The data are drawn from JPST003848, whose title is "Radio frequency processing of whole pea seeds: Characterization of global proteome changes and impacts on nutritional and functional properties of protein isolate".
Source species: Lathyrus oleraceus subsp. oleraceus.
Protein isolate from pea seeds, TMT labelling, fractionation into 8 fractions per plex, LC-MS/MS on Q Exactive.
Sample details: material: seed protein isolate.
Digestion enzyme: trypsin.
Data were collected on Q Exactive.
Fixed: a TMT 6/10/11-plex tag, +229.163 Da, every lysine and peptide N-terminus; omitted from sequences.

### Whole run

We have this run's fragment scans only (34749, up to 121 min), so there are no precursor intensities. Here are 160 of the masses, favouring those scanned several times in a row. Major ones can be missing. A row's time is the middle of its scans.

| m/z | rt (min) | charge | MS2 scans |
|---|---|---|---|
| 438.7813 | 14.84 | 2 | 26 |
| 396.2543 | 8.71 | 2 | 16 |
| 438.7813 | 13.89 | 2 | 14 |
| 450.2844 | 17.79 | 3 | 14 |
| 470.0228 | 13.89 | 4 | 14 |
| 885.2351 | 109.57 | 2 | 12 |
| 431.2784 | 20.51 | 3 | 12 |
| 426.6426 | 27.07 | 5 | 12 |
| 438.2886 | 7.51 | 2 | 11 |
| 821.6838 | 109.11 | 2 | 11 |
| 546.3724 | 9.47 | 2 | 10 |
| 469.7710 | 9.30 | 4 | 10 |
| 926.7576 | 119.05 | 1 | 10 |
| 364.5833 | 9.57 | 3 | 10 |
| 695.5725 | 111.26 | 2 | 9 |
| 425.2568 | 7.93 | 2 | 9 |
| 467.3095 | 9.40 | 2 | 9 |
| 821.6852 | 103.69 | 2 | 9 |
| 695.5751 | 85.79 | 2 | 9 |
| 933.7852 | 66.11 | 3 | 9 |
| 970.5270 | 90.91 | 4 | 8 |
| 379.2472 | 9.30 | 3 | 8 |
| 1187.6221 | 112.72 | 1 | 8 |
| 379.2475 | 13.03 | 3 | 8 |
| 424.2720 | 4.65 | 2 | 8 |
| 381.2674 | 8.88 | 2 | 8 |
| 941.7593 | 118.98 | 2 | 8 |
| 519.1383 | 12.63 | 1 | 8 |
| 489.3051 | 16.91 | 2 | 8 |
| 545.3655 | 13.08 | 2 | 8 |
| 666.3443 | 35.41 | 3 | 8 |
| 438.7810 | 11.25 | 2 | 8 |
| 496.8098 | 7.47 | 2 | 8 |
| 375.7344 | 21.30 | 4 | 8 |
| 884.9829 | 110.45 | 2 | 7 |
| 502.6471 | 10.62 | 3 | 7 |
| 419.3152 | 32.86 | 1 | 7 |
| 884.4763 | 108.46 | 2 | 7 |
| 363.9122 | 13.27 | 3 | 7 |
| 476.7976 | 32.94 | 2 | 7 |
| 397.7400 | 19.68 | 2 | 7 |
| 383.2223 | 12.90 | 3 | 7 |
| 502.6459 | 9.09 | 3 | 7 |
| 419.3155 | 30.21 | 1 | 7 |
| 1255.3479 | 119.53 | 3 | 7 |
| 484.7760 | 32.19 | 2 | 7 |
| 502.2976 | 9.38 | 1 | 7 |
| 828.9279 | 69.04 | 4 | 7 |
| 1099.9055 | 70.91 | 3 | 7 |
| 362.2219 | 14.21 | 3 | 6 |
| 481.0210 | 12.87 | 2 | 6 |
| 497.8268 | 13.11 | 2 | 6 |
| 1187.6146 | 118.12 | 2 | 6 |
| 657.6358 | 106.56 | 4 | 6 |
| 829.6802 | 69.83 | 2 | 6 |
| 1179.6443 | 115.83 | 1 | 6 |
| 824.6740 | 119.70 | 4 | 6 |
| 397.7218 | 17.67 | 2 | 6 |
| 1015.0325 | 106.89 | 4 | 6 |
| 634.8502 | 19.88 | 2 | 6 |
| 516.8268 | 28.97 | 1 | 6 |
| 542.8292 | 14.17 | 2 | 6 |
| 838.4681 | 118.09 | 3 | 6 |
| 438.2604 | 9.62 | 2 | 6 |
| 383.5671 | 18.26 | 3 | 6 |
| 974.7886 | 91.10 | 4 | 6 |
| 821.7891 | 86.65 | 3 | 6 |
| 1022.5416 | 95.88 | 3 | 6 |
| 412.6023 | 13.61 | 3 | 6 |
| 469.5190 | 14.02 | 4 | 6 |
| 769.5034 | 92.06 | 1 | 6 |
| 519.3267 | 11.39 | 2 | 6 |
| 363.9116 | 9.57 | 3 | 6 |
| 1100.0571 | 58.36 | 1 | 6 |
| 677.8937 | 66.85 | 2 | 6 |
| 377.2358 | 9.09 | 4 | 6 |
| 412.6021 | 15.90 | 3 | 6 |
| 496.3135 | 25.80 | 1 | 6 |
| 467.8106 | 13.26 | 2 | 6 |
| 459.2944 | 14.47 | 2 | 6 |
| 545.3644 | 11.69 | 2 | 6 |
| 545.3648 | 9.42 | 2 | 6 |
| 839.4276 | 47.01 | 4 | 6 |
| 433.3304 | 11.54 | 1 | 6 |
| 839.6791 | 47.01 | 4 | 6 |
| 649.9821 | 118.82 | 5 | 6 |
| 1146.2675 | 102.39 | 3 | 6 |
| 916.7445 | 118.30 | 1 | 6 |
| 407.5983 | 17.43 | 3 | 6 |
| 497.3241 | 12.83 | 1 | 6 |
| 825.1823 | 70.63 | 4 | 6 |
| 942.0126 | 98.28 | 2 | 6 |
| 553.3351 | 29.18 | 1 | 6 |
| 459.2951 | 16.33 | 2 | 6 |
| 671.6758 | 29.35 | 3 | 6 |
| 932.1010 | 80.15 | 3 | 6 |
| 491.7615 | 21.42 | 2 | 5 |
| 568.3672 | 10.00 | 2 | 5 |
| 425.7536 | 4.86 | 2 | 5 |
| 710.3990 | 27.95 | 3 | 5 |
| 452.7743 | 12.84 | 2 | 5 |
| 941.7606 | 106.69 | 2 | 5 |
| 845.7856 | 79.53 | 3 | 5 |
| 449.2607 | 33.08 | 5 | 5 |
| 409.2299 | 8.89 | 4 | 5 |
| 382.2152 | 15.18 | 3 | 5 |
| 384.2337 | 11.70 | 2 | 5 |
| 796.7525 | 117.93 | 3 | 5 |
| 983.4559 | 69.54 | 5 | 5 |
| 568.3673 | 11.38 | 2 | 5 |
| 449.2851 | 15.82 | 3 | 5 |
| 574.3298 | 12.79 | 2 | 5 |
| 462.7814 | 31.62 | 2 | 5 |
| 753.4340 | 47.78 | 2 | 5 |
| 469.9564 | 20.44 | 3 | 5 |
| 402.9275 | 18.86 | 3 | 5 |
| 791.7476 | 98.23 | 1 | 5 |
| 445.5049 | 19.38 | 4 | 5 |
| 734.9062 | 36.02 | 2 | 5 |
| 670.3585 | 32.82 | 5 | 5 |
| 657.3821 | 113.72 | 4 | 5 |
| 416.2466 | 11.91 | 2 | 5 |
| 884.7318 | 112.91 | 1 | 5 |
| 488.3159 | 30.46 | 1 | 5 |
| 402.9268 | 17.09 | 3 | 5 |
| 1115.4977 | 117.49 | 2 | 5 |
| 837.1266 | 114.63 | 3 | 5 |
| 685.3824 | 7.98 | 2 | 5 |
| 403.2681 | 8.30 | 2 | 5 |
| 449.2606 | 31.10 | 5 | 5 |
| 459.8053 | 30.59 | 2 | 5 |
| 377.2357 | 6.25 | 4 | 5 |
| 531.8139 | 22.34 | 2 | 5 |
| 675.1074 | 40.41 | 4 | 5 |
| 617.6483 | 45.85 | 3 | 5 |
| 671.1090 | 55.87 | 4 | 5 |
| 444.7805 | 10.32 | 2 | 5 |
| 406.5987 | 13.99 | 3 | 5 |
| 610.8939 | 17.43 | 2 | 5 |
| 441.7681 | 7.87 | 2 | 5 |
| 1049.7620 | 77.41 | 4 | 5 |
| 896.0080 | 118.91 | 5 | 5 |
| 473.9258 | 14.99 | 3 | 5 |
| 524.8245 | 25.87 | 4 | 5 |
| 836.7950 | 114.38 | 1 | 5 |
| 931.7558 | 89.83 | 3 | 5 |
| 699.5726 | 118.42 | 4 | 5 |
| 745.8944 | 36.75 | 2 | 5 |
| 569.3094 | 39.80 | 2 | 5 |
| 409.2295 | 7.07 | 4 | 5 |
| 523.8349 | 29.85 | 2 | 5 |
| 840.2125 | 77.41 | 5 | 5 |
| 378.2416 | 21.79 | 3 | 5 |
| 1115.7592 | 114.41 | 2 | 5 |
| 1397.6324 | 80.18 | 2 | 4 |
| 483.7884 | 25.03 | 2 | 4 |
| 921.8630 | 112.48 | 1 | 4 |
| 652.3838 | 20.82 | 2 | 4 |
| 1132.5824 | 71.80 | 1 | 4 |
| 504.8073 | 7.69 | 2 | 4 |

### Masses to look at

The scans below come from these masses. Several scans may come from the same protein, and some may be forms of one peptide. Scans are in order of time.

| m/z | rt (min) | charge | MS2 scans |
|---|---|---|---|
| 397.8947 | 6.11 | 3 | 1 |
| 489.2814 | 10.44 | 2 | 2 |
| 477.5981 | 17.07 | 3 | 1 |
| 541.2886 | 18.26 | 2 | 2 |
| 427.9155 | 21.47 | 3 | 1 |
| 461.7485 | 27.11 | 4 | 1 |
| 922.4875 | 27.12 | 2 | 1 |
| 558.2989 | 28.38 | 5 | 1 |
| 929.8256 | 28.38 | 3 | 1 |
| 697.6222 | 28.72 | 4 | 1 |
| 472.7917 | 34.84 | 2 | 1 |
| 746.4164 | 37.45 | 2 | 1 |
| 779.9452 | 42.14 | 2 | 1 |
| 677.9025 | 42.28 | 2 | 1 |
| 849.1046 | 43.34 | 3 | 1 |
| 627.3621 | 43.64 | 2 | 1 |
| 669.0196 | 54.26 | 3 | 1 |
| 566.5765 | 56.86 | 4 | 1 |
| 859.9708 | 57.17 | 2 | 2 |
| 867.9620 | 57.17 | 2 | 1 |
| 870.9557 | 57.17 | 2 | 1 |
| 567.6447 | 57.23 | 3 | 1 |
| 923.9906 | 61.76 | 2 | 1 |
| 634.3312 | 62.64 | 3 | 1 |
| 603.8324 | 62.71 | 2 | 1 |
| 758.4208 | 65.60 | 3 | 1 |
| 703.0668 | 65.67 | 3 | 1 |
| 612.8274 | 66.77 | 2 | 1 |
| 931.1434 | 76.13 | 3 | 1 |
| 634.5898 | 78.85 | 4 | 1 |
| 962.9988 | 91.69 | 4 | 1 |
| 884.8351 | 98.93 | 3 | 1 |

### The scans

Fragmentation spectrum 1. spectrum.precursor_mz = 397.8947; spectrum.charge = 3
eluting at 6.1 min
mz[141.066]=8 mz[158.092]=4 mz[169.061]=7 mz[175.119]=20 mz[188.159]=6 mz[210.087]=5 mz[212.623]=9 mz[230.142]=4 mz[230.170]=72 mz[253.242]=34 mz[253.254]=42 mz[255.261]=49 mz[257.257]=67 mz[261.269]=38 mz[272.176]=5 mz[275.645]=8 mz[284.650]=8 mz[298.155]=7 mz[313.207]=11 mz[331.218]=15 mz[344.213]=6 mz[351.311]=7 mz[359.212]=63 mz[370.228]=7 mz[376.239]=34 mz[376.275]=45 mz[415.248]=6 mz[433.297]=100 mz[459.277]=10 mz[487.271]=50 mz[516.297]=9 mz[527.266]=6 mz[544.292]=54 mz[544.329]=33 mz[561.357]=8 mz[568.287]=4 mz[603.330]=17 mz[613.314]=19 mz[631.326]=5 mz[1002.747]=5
Best match: EQGSQGK
Estimated confidence: 0.99
Fragment matches:
y1	376.28
y2	433.30
y3	561.36
b1	359.21
b2	487.27
b3	544.29
b4	631.33
y3-NH3	544.33
b3-NH3	527.27
b4-H2O	613.31
a1	331.22
a2	459.28
a3	516.30
a4	603.33
cleaved tag	230.17

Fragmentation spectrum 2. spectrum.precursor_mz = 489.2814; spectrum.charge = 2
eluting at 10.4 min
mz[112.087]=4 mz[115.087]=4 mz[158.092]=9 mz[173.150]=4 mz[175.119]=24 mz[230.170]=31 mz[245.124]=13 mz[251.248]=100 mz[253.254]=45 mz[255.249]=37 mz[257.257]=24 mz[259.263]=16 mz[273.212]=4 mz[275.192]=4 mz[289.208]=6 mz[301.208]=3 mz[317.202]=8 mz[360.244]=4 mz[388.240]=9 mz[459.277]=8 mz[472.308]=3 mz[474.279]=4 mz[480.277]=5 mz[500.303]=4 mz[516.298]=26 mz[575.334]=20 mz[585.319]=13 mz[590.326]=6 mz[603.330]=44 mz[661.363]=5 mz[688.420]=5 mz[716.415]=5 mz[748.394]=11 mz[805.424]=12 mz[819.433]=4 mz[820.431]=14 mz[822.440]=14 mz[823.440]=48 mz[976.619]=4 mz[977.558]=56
Best match: SAAGSISR
Estimated confidence: 0.99
Fragment matches:
y1	175.12
y6	590.33
y7	661.36
b1	317.20
b2	388.24
b3	459.28
b4	516.30
b5	603.33
b6	716.42
y1-NH3	158.09
y2-NH3	245.12
b5-H2O	585.32
a1	289.21
a2	360.24
a5	575.33
a6	688.42
p-H2O++	480.28
p	977.56
imm(R-NH3)	112.09
cleaved tag	230.17

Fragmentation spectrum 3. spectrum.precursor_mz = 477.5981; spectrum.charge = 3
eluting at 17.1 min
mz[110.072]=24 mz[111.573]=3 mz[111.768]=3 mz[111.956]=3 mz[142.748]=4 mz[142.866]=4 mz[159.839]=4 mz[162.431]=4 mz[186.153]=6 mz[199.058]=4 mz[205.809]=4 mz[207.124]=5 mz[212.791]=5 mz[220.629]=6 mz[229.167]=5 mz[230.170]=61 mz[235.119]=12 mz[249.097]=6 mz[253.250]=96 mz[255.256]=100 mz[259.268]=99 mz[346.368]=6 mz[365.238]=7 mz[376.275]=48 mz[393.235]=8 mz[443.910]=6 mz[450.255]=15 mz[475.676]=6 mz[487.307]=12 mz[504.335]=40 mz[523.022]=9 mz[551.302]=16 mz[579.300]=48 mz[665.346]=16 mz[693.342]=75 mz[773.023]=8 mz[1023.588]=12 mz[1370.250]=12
Best match: YGENPHQK
Estimated confidence: 0.99
Fragment matches:
y1	376.28
y2	504.34
b1	393.24
b2	450.26
b3	579.30
b4	693.34
y2-NH3	487.31
a1	365.24
a3	551.30
a4	665.35
imm(H)	110.07
cleaved tag	230.17

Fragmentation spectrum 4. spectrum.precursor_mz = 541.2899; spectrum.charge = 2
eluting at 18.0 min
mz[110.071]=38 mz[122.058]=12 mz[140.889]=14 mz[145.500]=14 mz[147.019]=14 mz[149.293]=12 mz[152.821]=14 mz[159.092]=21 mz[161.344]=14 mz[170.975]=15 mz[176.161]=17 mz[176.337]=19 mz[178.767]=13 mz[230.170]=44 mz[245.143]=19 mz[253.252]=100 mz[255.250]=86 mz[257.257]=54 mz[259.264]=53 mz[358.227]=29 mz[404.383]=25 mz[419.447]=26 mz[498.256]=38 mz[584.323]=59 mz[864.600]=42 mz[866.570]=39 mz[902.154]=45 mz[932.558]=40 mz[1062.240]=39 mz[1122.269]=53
Best match: not identified

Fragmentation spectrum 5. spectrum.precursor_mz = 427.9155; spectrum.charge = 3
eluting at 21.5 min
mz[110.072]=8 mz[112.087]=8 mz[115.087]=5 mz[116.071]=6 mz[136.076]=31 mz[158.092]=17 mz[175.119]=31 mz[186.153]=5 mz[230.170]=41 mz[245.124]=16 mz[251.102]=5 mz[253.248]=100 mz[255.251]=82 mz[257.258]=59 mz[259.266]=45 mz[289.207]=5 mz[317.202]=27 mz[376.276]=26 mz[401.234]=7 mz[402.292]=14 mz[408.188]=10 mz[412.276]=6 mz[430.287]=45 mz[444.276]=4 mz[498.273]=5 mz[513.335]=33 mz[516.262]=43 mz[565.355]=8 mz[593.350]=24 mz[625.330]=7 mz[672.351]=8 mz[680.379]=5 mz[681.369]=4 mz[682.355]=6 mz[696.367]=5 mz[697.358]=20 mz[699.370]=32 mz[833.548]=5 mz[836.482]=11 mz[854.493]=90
Best match: GNDVGPHK
Estimated confidence: 0.99
Fragment matches:
y1	376.28
y2	513.34
y7++	498.27
b2	401.23
b3	516.26
b5	672.35
imm(H)	110.07
cleaved tag	230.17

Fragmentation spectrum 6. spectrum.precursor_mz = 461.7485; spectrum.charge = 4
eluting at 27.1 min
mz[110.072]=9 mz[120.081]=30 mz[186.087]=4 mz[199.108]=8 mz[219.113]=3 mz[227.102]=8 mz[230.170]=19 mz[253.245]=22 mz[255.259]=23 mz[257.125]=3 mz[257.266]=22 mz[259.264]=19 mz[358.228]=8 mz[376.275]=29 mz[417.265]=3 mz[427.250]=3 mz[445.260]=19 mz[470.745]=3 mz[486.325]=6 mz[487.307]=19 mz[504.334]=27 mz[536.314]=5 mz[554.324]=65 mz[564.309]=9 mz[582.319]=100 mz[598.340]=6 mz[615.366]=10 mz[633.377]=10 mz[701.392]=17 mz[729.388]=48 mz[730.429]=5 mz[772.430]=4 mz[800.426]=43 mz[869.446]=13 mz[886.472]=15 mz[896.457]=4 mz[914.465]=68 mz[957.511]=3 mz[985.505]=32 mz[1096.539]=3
Best match: QSHFANAEPEQK
Estimated confidence: 0.99
Fragment matches:
y1	376.28
y2	504.33
y3	633.38
y4	730.43
b1	358.23
b2	445.26
b3	582.32
b4	729.39
b5	800.43
b6	914.47
b7	985.51
y2-H2O	486.33
y2-NH3	487.31
y3-H2O	615.37
b2-H2O	427.25
b3-H2O	564.31
b6-H2O	896.46
b8-H2O	1096.54
a2	417.27
a3	554.32
a4	701.39
a5	772.43
a6	886.47
a7	957.51
int(AN)	186.09
int(EP-CO)	199.11
int(FA)	219.11
int(EP)	227.10
int(ANA)	257.13
imm(H)	110.07
imm(F)	120.08
cleaved tag	230.17

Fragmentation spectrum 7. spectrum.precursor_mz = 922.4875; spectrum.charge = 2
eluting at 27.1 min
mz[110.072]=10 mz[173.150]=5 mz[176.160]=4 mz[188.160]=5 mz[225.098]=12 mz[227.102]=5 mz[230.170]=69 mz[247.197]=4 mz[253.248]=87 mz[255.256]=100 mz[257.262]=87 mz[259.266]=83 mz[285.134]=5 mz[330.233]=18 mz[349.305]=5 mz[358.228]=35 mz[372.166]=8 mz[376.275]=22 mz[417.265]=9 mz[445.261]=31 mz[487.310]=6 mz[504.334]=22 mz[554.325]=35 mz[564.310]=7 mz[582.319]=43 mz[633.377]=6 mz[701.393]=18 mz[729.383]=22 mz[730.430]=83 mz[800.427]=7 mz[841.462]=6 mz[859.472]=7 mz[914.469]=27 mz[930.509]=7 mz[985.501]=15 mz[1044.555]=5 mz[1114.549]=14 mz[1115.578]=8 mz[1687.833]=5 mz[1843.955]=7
The same neutral mass as scan 6, at another charge and at about the same time. Recurring here: that scan's b4, b5, b6, b7, y1, y2, y3 and y4.
Best match: QSHFANAEPEQK
Estimated confidence: 0.99
Fragment matches:
y1	376.28
y2	504.33
y3	633.38
y4	730.43
y5	859.47
y6	930.51
y7	1044.56
b1	358.23
b2	445.26
b3	582.32
b4	729.38
b5	800.43
b6	914.47
b7	985.50
b8	1114.55
y2-NH3	487.31
y5-H2O	841.46
b3-H2O	564.31
a1	330.23
a2	417.27
a3	554.33
a4	701.39
int(SH)	225.10
int(EP)	227.10
int(HF)	285.13
int(SHF)	372.17
imm(H)	110.07
cleaved tag	230.17

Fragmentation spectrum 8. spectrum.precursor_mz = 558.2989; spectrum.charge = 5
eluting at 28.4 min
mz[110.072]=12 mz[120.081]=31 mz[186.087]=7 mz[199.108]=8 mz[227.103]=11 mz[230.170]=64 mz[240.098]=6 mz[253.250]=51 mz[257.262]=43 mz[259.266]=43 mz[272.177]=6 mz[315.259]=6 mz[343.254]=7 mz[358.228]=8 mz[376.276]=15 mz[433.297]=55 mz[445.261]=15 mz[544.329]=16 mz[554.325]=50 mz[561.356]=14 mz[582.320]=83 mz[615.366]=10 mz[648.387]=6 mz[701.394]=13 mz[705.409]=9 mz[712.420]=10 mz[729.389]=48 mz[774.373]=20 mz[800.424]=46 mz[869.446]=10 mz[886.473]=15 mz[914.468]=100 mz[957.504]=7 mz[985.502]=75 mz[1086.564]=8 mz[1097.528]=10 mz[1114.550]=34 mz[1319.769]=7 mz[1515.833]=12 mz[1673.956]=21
Compared with scan 6, the neutral mass is about 943.49 Da heavier. Shared peaks include that scan's b1, b2, b3, b4, b5, b6, b7 and y1.
Best match: QSHFANAEPEQKEQGSQGK
Estimated confidence: 0.99
Fragment matches:
y1	376.28
y2	433.30
y3	561.36
y4	648.39
y5	705.41
y8	1319.77
b1	358.23
b2	445.26
b3	582.32
b4	729.39
b5	800.42
b6	914.47
b7	985.50
b8	1114.55
y3-NH3	544.33
b8-NH3	1097.53
a3	554.33
a4	701.39
a6	886.47
a7	957.50
int(AN)	186.09
int(EP-CO)	199.11
int(EP)	227.10
int(EQK)	615.37
int(PEQK)	712.42
imm(H)	110.07
imm(F)	120.08
cleaved tag	230.17

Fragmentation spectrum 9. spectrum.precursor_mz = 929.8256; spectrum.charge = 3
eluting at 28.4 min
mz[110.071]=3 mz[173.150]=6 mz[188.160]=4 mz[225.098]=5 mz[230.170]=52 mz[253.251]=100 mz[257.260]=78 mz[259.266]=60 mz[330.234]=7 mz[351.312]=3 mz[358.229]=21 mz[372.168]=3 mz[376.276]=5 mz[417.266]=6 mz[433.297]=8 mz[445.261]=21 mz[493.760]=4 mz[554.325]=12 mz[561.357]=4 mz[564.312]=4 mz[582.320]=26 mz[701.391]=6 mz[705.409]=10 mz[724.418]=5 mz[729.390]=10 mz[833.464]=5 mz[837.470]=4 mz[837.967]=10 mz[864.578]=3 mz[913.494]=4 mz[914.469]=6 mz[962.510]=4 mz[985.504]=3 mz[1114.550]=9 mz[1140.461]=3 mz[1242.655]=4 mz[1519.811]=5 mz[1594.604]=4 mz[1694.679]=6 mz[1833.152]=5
The same neutral mass as scan 8, in a different charge state and at about the same time. Shared peaks include that scan's b4, b6, b7, b8, y1, y2, y3 and y5.
Best match: QSHFANAEPEQKEQGSQGK
Estimated confidence: 0.99
Fragment matches:
y1	376.28
y2	433.30
y3	561.36
y5	705.41
y6	833.46
y7	962.51
y9++	724.42
y11++	837.47
b1	358.23
b2	445.26
b3	582.32
b4	729.39
b6	914.47
b7	985.50
b8	1114.55
b3-H2O	564.31
a1	330.23
a2	417.27
a3	554.33
a4	701.39
int(SHF)	372.17
imm(H)	110.07
cleaved tag	230.17

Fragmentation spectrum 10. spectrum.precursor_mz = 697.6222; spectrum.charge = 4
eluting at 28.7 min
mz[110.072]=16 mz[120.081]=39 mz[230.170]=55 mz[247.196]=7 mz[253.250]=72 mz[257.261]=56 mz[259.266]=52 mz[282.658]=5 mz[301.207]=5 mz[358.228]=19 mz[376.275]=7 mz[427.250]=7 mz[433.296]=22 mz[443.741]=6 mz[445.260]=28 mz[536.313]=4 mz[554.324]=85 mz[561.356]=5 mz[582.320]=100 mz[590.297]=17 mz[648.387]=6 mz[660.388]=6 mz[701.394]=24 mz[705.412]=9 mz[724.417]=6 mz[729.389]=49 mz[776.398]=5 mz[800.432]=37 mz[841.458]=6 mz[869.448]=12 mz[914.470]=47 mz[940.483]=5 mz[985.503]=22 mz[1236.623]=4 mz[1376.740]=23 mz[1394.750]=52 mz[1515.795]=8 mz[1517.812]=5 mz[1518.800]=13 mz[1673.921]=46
Same neutral mass as scan 8, in a different charge state and at about the same time. The peaks in common include scan 8's b5, b6, b7, y1, y2, y3, y4 and y5.
Best match: QSHFANAEPEQKEQGSQGK
Estimated confidence: 0.99
Fragment matches:
y1	376.28
y2	433.30
y3	561.36
y4	648.39
y5	705.41
y8++	660.39
y9++	724.42
y11	1673.92
b1	358.23
b2	445.26
b3	582.32
b4	729.39
b5	800.43
b6	914.47
b7	985.50
b2-H2O	427.25
b3-H2O++	282.66
a3	554.32
a4	701.39
int(PEQKE)	841.46
imm(H)	110.07
imm(F)	120.08
cleaved tag	230.17

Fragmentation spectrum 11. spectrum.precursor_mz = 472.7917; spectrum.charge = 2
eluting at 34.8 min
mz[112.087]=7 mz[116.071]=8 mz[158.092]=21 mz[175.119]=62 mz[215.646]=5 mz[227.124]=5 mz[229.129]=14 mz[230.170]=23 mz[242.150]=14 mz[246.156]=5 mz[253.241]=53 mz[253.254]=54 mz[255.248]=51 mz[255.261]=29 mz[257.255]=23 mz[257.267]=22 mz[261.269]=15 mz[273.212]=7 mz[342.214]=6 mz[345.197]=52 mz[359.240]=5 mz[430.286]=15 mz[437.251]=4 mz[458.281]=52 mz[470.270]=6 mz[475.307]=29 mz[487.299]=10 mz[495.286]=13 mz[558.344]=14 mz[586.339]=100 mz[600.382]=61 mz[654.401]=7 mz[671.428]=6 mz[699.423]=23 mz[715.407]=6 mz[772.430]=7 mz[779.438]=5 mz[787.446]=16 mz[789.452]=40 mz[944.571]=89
Best match: DVAAIAR
Estimated confidence: 0.85
Fragment matches:
y1	175.12
y2	246.16
y3	359.24
y6	600.38
b1	345.20
b4	586.34
b5	699.42
y1-NH3	158.09
y2-NH3	229.13
y3-NH3	342.21
a4	558.34
a5	671.43
p	944.57
int(VAA)	242.15
imm(R-NH3)	112.09
cleaved tag	230.17

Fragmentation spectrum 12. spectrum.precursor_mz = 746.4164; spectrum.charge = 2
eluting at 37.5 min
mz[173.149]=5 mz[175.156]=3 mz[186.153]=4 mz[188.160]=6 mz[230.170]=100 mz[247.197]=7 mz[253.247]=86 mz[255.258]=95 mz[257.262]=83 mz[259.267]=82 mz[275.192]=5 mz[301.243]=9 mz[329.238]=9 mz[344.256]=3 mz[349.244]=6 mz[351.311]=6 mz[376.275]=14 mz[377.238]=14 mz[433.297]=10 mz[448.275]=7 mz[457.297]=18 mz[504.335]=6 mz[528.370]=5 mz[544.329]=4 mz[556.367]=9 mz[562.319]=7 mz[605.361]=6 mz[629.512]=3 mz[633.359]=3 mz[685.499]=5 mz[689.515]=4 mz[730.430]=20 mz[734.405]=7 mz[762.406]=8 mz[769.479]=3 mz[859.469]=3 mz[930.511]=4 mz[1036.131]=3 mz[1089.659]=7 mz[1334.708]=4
Against scan 7, the neutral mass is about 352.14 Da lighter. Shared peaks include that scan's y1, y2, y4, y5 and y6. Shifted by that mass: that scan's b4 to 377.24 (b1 here), b5 to 448.28 (b2 here), b6 to 562.32 (b3 here), b7 to 633.36 (b4 here), b8 to 762.41 (b5 here).
Best match: FANAEPEQK
Estimated confidence: 0.90
Fragment matches:
y1	376.28
y2	504.34
y4	730.43
y5	859.47
y6	930.51
b1	377.24
b2	448.28
b3	562.32
b4	633.36
b5	762.41
a1	349.24
a4	605.36
a5	734.41
cleaved tag	230.17

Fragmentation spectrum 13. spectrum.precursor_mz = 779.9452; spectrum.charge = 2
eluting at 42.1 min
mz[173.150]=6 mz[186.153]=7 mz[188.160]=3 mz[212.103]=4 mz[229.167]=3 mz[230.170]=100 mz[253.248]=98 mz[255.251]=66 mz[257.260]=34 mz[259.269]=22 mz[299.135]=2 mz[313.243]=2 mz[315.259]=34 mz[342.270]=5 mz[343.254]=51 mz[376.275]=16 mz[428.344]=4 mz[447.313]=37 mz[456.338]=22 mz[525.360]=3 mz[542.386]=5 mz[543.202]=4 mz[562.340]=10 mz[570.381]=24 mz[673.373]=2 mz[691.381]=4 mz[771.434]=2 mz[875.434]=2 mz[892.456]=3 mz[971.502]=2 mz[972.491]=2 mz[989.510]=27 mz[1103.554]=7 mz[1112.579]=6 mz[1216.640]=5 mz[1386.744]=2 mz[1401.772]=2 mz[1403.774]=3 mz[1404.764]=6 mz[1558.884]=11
Best match: IINPNSEDAK
Estimated confidence: 0.99
Fragment matches:
y1	376.28
y2	447.31
y3	562.34
y4	691.38
y6	892.46
y7	989.51
y8	1103.55
y9	1216.64
b1	343.25
b2	456.34
b3	570.38
b8	1112.58
y4-H2O	673.37
y6-NH3	875.43
y7-H2O	971.50
y7-NH3	972.49
a1	315.26
a2	428.34
a3	542.39
p-NH3++	771.43
p	1558.88
int(NP)	212.10
int(PNS)	299.14
int(PNSED)	543.20
cleaved tag	230.17

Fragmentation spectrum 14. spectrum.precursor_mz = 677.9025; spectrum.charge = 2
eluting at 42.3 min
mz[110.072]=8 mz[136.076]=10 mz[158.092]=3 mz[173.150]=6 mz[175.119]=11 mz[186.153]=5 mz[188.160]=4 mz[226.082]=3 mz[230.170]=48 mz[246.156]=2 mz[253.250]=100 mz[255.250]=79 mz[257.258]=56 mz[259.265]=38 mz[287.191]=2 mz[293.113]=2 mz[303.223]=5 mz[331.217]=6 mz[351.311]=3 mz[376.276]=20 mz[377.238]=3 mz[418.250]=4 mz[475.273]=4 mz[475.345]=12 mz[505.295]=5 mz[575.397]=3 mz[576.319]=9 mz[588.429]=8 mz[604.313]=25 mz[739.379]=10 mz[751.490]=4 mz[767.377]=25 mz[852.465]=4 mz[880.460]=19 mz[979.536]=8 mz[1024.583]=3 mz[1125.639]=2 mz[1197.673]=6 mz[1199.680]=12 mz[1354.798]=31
Best match: TSGEYLVK
Estimated confidence: 0.99
Fragment matches:
y1	376.28
y2	475.35
y3	588.43
y4	751.49
y7	1024.58
b1	331.22
b2	418.25
b3	475.27
b4	604.31
b5	767.38
b6	880.46
b7	979.54
a1	303.22
a4	576.32
a5	739.38
a6	852.47
p	1354.80
imm(Y)	136.08
cleaved tag	230.17

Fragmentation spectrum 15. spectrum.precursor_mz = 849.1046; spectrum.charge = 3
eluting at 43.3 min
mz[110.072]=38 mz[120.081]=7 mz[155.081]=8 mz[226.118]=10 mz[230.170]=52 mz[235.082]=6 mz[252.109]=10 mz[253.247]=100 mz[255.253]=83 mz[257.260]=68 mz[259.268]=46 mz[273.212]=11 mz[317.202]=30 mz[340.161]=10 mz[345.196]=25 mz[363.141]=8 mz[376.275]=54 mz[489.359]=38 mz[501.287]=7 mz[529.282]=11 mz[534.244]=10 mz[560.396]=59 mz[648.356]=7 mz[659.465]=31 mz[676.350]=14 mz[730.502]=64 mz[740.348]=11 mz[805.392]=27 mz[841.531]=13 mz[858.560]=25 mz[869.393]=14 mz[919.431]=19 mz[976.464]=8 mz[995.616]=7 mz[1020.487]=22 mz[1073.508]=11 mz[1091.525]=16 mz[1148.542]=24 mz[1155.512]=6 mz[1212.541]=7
Best match: not identified
Part of the spectrum fits: DM[Oxidation]TFENTAGPQNHQAVALK/3 at m/z 849.44, with y1 376.28, y2 489.36, y3 560.40, y4 659.47, y5 730.50, b4 740.35, y6 858.56, b5 869.39, y7 995.62, b8 1155.51, b9 1212.54

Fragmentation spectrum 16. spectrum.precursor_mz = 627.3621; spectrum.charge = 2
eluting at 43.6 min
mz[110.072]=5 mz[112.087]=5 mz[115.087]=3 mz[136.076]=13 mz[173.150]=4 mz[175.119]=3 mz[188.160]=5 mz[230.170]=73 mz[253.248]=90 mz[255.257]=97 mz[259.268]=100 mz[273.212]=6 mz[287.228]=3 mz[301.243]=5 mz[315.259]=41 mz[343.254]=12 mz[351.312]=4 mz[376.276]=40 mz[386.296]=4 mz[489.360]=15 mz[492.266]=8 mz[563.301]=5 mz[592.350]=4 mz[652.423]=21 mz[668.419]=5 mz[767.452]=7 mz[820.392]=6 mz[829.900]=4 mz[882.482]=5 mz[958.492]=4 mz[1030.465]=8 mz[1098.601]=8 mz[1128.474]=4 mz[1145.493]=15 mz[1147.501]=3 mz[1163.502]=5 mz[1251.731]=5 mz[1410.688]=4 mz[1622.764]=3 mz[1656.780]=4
Best match: FDAVSEK
Estimated confidence: 0.90
Fragment matches:
y1	376.28
y3	592.35
b2	492.27
b3	563.30
cleaved tag	230.17

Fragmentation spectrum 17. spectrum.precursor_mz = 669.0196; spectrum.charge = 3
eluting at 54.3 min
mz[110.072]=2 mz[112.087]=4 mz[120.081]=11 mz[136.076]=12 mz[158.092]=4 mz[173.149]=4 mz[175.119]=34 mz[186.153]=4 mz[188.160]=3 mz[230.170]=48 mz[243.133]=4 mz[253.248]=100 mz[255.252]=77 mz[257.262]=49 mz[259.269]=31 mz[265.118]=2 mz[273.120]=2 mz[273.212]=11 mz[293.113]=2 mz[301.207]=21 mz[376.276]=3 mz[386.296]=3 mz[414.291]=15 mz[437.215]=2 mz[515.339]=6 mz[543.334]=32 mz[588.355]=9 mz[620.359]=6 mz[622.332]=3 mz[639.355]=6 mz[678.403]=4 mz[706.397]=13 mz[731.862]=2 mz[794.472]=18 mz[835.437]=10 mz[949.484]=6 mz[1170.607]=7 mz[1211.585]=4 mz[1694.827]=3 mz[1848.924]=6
Best match: ALEYENFDKFDR
Estimated confidence: 0.99
Fragment matches:
y1	175.12
y3	437.22
y4	794.47
y7	1170.61
y9++	731.86
b1	301.21
b2	414.29
b3	543.33
b4	706.40
b5	835.44
b6	949.48
b8	1211.59
y1-NH3	158.09
y2-NH3	273.12
a1	273.21
a2	386.30
a3	515.34
a4	678.40
int(FDK)	620.36
imm(R-NH3)	112.09
imm(F)	120.08
imm(Y)	136.08
cleaved tag	230.17

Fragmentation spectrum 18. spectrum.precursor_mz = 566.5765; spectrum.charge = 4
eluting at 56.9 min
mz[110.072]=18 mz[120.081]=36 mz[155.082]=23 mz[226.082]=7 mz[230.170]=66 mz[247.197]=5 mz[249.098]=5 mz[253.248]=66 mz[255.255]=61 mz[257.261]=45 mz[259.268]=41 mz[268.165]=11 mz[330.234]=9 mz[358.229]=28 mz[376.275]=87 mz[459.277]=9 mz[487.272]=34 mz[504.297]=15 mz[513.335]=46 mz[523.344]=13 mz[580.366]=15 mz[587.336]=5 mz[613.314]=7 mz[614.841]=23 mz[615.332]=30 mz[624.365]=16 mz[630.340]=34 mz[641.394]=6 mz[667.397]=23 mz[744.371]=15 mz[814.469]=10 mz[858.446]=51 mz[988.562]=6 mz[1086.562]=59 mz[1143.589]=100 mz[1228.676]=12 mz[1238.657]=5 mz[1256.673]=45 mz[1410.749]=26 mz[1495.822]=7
Best match: REDIDLDGLPGLVQHK
Estimated confidence: 0.99
Fragment matches:
y1	376.28
y2	513.34
y3	641.39
b3	630.34
b5	858.45
b7	1086.56
b8	1143.59
b9	1256.67
b11	1410.75
y3-NH3	624.37
b3-NH3	613.31
b9-H2O	1238.66
a9	1228.68
int(PG)	155.08
int(GLP)	268.17
imm(H)	110.07
cleaved tag	230.17

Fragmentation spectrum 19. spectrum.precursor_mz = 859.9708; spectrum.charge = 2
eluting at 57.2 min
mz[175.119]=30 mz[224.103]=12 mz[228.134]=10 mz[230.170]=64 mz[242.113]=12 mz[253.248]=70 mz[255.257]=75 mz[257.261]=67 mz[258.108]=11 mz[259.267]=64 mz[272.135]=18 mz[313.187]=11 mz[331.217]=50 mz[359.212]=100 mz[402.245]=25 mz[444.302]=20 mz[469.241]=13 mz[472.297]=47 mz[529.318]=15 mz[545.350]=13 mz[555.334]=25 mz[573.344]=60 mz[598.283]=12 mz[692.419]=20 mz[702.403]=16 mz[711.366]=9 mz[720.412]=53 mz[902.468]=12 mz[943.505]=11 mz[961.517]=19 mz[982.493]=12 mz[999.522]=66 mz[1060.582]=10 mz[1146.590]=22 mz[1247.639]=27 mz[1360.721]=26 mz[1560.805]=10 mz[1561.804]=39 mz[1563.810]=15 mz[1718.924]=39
Best match: ELTFPGSVQEINR
Estimated confidence: 0.99
Fragment matches:
y1	175.12
y3	402.25
y8	902.47
y9	999.52
y10	1146.59
y11	1247.64
y12	1360.72
b1	359.21
b2	472.30
b3	573.34
b4	720.41
b7	961.52
b8	1060.58
y2-NH3	272.14
y9-NH3	982.49
b3-H2O	555.33
b4-H2O	702.40
b7-H2O	943.51
a1	331.22
a2	444.30
a3	545.35
a4	692.42
p	1718.92
int(PGS-H2O)	224.10
int(VQ)	228.13
int(PGS)	242.11
int(QE)	258.11
int(PGSVQ)	469.24
int(PGSVQE)	598.28
cleaved tag	230.17

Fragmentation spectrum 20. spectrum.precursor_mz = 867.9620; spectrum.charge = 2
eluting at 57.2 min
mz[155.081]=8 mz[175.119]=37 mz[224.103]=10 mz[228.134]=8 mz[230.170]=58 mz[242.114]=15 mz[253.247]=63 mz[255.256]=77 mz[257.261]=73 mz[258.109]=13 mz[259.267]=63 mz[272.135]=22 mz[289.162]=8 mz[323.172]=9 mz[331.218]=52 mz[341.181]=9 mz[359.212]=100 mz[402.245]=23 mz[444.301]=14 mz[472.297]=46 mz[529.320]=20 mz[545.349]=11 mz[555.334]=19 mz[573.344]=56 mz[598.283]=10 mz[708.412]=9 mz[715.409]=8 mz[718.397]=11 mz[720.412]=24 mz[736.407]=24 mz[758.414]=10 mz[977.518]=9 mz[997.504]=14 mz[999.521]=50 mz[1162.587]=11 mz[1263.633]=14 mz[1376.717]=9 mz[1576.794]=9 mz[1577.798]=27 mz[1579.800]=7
Best match: unidentified

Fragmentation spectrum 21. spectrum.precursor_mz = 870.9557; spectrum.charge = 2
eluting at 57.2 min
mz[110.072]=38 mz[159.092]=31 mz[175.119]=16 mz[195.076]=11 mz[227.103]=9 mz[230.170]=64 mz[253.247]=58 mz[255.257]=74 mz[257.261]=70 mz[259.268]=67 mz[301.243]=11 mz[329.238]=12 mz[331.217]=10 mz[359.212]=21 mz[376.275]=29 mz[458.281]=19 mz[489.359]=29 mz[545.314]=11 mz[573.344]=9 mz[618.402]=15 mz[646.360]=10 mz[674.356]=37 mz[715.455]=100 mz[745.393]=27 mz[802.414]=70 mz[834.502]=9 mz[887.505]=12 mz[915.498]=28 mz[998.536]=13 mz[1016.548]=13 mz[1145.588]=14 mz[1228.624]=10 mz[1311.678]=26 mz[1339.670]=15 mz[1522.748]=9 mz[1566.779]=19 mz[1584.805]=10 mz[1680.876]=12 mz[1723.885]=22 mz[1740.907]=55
Best match: ELTFPGSVQEINR plus a sodium ion in place of a proton (+21.982 Da), site not determined
Estimated confidence: 0.40
Fragment matches:
y1	175.12
b1	359.21
b3	573.34
b10	1339.67
a1	331.22
a10	1311.68
p	1740.91
cleaved tag	230.17

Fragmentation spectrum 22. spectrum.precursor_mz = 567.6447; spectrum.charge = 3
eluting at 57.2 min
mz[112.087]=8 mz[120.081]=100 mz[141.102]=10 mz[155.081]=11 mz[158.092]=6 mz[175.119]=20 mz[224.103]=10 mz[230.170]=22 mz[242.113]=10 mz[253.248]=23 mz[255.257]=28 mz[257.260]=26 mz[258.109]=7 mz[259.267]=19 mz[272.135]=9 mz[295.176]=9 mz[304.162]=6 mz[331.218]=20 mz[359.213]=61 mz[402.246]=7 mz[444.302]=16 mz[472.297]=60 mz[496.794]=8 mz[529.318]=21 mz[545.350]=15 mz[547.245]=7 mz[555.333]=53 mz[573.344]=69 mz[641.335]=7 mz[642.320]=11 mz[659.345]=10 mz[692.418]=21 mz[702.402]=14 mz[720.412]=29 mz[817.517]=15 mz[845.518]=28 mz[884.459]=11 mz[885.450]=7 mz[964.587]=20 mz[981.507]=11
Compared with scan 19, this peptide measures about 18.01 Da lighter. Recurring here: that scan's b1, b2, b3, b4, y1 and y3. Shifted by that mass: scan 19's y8 to 884.46, y9 to 981.51.
Best match: ELTFPGS[Dehydrated]VQEINR
Estimated confidence: 0.85
Fragment matches:
y1	175.12
y3	402.25
y5	659.35
y8	884.46
y9	981.51
b1	359.21
b2	472.30
b3	573.34
b4	720.41
y1-NH3	158.09
y2-NH3	272.14
y5-H2O	641.34
y5-NH3	642.32
b3-H2O	555.33
b4-H2O	702.40
a1	331.22
a2	444.30
a3	545.35
a4	692.42
int(PG)	155.08
int(PGS[Dehydrated])	224.10
int(QE)	258.11
imm(R-NH3)	112.09
imm(F)	120.08
cleaved tag	230.17

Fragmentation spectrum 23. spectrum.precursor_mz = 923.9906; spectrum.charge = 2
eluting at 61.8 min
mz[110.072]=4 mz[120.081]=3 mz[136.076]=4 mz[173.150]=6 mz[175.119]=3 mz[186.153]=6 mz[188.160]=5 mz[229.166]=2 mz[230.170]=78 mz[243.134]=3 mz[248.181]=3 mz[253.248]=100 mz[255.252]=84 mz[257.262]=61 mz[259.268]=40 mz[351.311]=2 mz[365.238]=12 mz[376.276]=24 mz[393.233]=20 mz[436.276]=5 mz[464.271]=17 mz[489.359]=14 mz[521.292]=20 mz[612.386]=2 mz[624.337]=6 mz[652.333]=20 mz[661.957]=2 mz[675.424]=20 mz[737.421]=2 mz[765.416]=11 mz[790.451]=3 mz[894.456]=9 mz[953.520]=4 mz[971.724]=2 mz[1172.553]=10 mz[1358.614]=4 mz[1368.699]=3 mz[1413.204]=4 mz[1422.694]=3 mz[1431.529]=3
Best match: YAGMLEYDGELK
Estimated confidence: 0.99
Fragment matches:
y1	376.28
y2	489.36
y4	675.42
y5	790.45
y6	953.52
b1	393.23
b2	464.27
b3	521.29
b4	652.33
b5	765.42
b6	894.46
b8	1172.55
b10	1358.61
a1	365.24
a2	436.28
a4	624.34
a5	737.42
imm(Y)	136.08
cleaved tag	230.17

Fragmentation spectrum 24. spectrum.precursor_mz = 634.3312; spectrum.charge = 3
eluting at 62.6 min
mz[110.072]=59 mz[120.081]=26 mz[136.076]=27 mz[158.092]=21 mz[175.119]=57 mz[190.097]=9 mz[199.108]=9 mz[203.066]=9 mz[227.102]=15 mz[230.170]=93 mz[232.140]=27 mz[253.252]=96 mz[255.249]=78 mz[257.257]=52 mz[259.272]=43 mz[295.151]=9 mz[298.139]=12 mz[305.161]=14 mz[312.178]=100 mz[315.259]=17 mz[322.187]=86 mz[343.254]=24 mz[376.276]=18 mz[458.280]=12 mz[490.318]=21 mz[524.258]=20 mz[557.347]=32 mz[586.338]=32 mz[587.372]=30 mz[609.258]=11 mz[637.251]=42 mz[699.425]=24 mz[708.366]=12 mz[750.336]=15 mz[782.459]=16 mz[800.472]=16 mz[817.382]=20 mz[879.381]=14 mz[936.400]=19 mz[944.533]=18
Best match: VEQLTHFPEMLDGR
Estimated confidence: 0.99
Fragment matches:
y1	175.12
y2	232.14
y7	817.38
b2	458.28
b3	586.34
b4	699.43
b5	800.47
y1-NH3	158.09
b5-H2O	782.46
imm(H)	110.07
imm(F)	120.08
cleaved tag	230.17

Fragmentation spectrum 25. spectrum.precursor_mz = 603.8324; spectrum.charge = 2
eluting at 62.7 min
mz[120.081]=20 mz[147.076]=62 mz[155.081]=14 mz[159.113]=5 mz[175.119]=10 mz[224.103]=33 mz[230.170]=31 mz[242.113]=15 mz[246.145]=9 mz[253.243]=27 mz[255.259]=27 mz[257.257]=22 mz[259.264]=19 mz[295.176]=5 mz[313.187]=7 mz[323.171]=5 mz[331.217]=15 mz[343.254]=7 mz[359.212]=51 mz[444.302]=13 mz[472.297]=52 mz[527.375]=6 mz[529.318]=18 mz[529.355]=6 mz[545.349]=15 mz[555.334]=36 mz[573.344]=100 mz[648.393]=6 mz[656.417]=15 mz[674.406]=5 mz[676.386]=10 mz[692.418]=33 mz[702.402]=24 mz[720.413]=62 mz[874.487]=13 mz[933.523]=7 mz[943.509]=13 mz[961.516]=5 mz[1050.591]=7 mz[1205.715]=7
Relative to scan 19, the neutral mass is about 512.28 Da lighter. Shared peaks include that scan's b1, b2, b3, b4 and b7.
Best match: ELTFPGSVQ
Estimated confidence: 0.99
Fragment matches:
y1	147.08
y2	246.15
b1	359.21
b2	472.30
b3	573.34
b4	720.41
b6	874.49
b7	961.52
b3-H2O	555.33
b4-H2O	702.40
b7-H2O	943.51
a1	331.22
a2	444.30
a3	545.35
a4	692.42
a7	933.52
int(PG)	155.08
int(PGS-H2O)	224.10
int(PGS)	242.11
imm(F)	120.08
cleaved tag	230.17

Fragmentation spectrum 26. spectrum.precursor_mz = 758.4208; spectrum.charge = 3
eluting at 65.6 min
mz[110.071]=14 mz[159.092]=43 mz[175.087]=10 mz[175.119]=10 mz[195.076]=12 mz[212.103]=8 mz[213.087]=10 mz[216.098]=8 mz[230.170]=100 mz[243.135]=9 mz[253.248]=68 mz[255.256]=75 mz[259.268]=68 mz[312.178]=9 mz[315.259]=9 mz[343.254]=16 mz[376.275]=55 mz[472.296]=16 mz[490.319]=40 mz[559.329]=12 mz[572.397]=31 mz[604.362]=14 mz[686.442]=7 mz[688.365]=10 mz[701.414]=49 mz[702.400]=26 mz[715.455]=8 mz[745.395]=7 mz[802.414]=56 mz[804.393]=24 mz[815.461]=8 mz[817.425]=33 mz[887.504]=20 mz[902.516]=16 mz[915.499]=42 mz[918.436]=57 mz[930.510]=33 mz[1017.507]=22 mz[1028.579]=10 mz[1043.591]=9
Best match: LSGSDDNVISQIENPVK
Estimated confidence: 0.90
Fragment matches:
y1	376.28
y3	572.40
y4	686.44
b1	343.25
b6	804.39
b7	918.44
b8	1017.51
a1	315.26
cleaved tag	230.17

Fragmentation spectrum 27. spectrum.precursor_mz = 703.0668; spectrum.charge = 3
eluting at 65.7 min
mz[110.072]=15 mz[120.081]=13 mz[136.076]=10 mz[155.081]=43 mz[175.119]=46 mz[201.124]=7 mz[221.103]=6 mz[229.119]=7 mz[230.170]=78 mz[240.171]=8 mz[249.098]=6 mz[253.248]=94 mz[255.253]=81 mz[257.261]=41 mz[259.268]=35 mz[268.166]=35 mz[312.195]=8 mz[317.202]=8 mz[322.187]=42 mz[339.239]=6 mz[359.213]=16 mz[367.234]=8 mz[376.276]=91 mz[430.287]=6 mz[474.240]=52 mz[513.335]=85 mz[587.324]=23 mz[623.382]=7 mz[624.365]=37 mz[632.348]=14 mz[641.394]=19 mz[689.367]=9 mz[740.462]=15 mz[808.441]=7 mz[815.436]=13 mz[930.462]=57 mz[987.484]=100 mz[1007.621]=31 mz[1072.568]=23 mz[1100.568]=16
Relative to scan 18, the neutral mass is about 156.10 Da lighter. The peaks in common include scan 18's y1, y2 and y3. Moved by the same mass: that scan's b3 to 474.24 (b2 here), b7 to 930.46 (b6 here), b8 to 987.48 (b7 here), b9 to 1100.57 (b8 here).
Best match: EDIDLDGLPGLVQHK
Estimated confidence: 0.99
Fragment matches:
y1	376.28
y2	513.34
y3	641.39
y4	740.46
y7	1007.62
b1	359.21
b2	474.24
b3	587.32
b5	815.44
b6	930.46
b7	987.48
b8	1100.57
y3-H2O	623.38
y3-NH3	624.37
a8	1072.57
int(PG)	155.08
int(DI-CO)	201.12
int(DI)	229.12
int(GLP)	268.17
int(PGLV)	367.23
int(PGLVQH)	632.35
imm(H)	110.07
cleaved tag	230.17

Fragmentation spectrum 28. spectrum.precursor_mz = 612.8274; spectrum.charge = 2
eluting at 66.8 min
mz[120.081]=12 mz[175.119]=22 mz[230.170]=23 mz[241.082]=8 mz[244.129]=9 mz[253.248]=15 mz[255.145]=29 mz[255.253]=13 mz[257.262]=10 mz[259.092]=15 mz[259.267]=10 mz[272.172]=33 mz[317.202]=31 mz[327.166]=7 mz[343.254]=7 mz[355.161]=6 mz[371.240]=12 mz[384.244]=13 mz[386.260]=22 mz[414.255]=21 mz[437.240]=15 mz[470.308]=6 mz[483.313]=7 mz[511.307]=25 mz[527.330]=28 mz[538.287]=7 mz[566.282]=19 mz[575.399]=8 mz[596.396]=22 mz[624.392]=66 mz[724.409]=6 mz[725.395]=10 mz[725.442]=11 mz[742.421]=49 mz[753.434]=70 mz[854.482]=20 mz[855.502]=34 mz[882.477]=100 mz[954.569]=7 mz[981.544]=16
Best match: unknown
Part of the spectrum fits: SPPIEEVIQSGVVPR/3 at m/z 612.69, with y1 175.12, y2 272.17, y3 371.24, b2 414.26, y4 470.31, b3 511.31, y5 527.33, b4 624.39, y7 742.42, b5 753.43, y8 855.50, b6 882.48, y9 954.57, b7 981.54

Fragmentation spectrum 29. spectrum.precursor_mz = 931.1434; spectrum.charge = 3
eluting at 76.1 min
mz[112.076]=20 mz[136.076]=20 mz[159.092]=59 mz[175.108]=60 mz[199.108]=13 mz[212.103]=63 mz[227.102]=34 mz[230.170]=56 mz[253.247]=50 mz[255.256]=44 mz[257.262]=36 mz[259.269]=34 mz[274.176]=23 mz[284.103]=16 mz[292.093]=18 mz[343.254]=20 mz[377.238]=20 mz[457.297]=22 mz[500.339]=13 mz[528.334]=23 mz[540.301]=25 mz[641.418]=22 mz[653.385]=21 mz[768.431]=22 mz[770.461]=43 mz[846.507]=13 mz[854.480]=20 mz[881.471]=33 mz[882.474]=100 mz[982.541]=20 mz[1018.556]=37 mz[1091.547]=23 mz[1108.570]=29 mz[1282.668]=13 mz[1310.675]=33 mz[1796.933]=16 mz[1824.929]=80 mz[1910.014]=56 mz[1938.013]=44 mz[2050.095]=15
Best match: SKGDGDYELVNDVIFDDYLR
Estimated confidence: 0.60
Fragment matches:
b4	846.51
b6	1018.56
b8	1310.68
b14++	982.54
a8	1282.67
imm(Y)	136.08
cleaved tag	230.17

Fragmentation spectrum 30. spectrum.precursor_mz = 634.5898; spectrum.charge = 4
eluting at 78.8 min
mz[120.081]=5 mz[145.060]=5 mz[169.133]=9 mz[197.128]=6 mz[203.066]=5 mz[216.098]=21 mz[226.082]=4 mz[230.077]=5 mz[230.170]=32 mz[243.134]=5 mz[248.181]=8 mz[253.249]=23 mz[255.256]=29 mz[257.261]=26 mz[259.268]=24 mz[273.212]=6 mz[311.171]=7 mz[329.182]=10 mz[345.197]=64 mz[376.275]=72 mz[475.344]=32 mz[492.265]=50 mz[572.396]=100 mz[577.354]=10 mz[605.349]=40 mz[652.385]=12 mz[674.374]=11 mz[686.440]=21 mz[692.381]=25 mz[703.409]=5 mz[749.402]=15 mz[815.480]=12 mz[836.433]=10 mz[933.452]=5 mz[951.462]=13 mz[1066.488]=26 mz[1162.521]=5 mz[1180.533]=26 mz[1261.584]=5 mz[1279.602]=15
Compared with scan 26, this peptide measures about 262.09 Da heavier. The peaks in common include scan 26's y1, y3 and y4. Shifted by that mass: that scan's b1 to 605.35 (b3 here), b6 to 1066.49 (b8 here), b7 to 1180.53 (b9 here), b8 to 1279.60 (b10 here).
Best match: N[Deamidated]FLSGSDDNVISQIENPVK
Estimated confidence: 0.99
Fragment matches:
y1	376.28
y2	475.34
y3	572.40
y4	686.44
y5	815.48
b1	345.20
b2	492.27
b3	605.35
b4	692.38
b5	749.40
b6	836.43
b7	951.46
b8	1066.49
b9	1180.53
b10	1279.60
b4-H2O	674.37
b7-H2O	933.45
b9-H2O	1162.52
b10-H2O	1261.58
a3	577.35
int(SG)	145.06
int(PV-CO)	169.13
int(PV)	197.13
int(SD)	203.07
int(SQ)	216.10
int(DN)	230.08
int(IE)	243.13
int(NPV)	311.17
int(ISQ)	329.18
imm(F)	120.08
cleaved tag	230.17

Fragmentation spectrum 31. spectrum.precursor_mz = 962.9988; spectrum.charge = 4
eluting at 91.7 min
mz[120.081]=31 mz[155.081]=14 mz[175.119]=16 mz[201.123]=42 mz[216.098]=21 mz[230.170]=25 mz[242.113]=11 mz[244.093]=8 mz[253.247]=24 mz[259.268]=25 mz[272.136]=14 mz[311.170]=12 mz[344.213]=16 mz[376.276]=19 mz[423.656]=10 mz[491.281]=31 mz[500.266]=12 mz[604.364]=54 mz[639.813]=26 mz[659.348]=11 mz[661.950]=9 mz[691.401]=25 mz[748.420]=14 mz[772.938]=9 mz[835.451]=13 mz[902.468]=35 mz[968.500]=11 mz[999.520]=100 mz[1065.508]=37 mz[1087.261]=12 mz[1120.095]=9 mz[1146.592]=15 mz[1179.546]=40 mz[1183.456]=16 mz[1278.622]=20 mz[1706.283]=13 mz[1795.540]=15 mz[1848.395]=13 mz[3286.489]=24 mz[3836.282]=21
Best match: NFLSGSDDNVISQIENPVKELTFPGSVQEIN
Estimated confidence: 0.90
Fragment matches:
b1	344.21
b2	491.28
b3	604.36
b4	691.40
b5	748.42
b6	835.45
b8	1065.51
b9	1179.55
b10	1278.62
int(PGS)	242.11
int(NPV)	311.17
imm(F)	120.08
cleaved tag	230.17

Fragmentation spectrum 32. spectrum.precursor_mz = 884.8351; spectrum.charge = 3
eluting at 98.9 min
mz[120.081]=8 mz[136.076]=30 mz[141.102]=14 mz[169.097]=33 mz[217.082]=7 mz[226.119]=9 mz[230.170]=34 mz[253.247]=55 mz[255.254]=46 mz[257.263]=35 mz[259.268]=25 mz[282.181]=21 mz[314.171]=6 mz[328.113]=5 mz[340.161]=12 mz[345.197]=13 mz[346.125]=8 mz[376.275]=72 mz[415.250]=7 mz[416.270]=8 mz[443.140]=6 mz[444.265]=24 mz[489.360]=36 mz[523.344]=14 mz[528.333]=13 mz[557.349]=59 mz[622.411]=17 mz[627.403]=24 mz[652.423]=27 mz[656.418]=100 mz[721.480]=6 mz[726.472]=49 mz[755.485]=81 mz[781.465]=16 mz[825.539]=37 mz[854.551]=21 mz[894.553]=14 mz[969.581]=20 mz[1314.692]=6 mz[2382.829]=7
Best match: DVLVVVDTEDYPALLEYLK
Estimated confidence: 0.99
Fragment matches:
y1	376.28
y2	489.36
y3	652.42
y4	781.47
y5	894.55
b1	345.20
b2	444.27
b3	557.35
b4	656.42
b5	755.49
b6	854.55
b7	969.58
b10	1314.69
a2	416.27
int(PA-CO)	141.10
int(PA)	169.10
int(DT)	217.08
int(PAL)	282.18
int(VVD)	314.17
int(DTE-H2O)	328.11
int(DTE)	346.13
imm(Y)	136.08
cleaved tag	230.17

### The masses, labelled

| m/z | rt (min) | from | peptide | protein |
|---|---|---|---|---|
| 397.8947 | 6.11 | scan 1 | EQGSQGK | cvc |
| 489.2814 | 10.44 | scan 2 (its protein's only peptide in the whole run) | SAAGSISR | Non-specific lipid-transfer protein 2 (A0A158V755) (rests on one peptide) |
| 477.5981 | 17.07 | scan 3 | YGENPHQK | MGS-like domain-containing protein (A0A9D5AKZ2) |
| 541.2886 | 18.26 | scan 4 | unlabelled | - |
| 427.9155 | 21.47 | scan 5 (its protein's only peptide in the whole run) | GNDVGPHK | Homogentisate 1,2-dioxygenase (A0A9D4XK84) (rests on one peptide) |
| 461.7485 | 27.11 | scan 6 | QSHFANAEPEQK | cvc |
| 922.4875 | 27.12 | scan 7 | QSHFANAEPEQK | cvc |
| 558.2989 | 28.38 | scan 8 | QSHFANAEPEQKEQGSQGK | cvc |
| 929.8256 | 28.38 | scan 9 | QSHFANAEPEQKEQGSQGK | cvc |
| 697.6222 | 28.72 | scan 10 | QSHFANAEPEQKEQGSQGK | cvc |
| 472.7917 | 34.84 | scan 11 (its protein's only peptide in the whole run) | DVAAIAR | Interactor with COP9 signalosome (CSN) complex (A0A9D4VJD8) (rests on one peptide) |
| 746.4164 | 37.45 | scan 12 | FANAEPEQK | cvc |
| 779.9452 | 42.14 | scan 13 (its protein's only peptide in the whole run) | IINPNSEDAK | 26S proteasome regulatory subunit 7 (A0A9D4XKM9) (rests on one peptide) |
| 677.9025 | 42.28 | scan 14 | TSGEYLVK | 2,3-bisphosphoglycerate-independent phosphoglycerate mutase (A0A9D5B3P8) |
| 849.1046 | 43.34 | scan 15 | unlabelled | - |
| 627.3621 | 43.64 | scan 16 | FDAVSEK | MGS-like domain-containing protein (A0A9D5AKZ2) |
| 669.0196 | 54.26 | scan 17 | ALEYENFDKFDR | 2,3-bisphosphoglycerate-independent phosphoglycerate mutase (A0A9D5B3P8) |
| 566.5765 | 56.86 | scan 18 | REDIDLDGLPGLVQHK | Cytochrome P450 (A0A9D5B4E5) |
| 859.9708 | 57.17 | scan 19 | ELTFPGSVQEINR | cvc |
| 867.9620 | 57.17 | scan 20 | unlabelled | - |
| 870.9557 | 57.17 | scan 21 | ELTFPGSVQEINR with a sodium ion in place of a proton (+21.982 Da); the site is not settled (only a guess) | cvc, if the peptide is right |
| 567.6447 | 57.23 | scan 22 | ELTFPGS[Dehydrated]VQEINR | cvc |
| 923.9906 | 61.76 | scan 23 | YAGMLEYDGELK | 2,3-bisphosphoglycerate-independent phosphoglycerate mutase (A0A9D5B3P8) |
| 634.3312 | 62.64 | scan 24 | VEQLTHFPEMLDGR | MGS-like domain-containing protein (A0A9D5AKZ2) |
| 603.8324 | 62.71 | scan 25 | ELTFPGSVQ | cvc |
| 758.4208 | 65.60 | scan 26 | LSGSDDNVISQIENPVK | cvc |
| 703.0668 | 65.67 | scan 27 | EDIDLDGLPGLVQHK | Cytochrome P450 (A0A9D5B4E5) |
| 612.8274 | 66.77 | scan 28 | unlabelled | - |
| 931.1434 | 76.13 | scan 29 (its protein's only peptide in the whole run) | SKGDGDYELVNDVIFDDYLR (uncertain) | Malate dehydrogenase [NADP], chloroplastic (P21528), if the peptide is right (rests on one peptide) |
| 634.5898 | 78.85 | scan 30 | N[Deamidated]FLSGSDDNVISQIENPVK | cvc |
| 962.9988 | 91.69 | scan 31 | NFLSGSDDNVISQIENPVKELTFPGSVQEIN | cvc |
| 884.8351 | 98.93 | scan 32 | DVLVVVDTEDYPALLEYLK | MGS-like domain-containing protein (A0A9D5AKZ2) |

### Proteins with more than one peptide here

- Scans 1, 6, 7, 8, 9, 10, 12, 19, 22, 25, 26, 30 and 31: 9 peptides of Convicilin (cvc, Q9M3X6). These scans cover residues 545-576 and 583-601 of its 613 residues. Scan 21 may belong here too.
- Scans 3, 16, 24 and 32: 4 peptides of MGS-like domain-containing protein (KIW84_056180, A0A9D5AKZ2). These scans cover residues 126-139, 218-236, 291-298 and 475-481 of its 602 residues.
- Scans 14, 17 and 23: 3 peptides of 2,3-bisphosphoglycerate-independent phosphoglycerate mutase (KIW84_033850, A0A9D5B3P8). These scans cover residues 296-307, 315-326 and 341-348 of its 558 residues.
- Scans 18 and 27: 2 peptides of Cytochrome P450 (KIW84_021764, A0A9D5B4E5). These scans cover residues 474-489 of its 504 residues.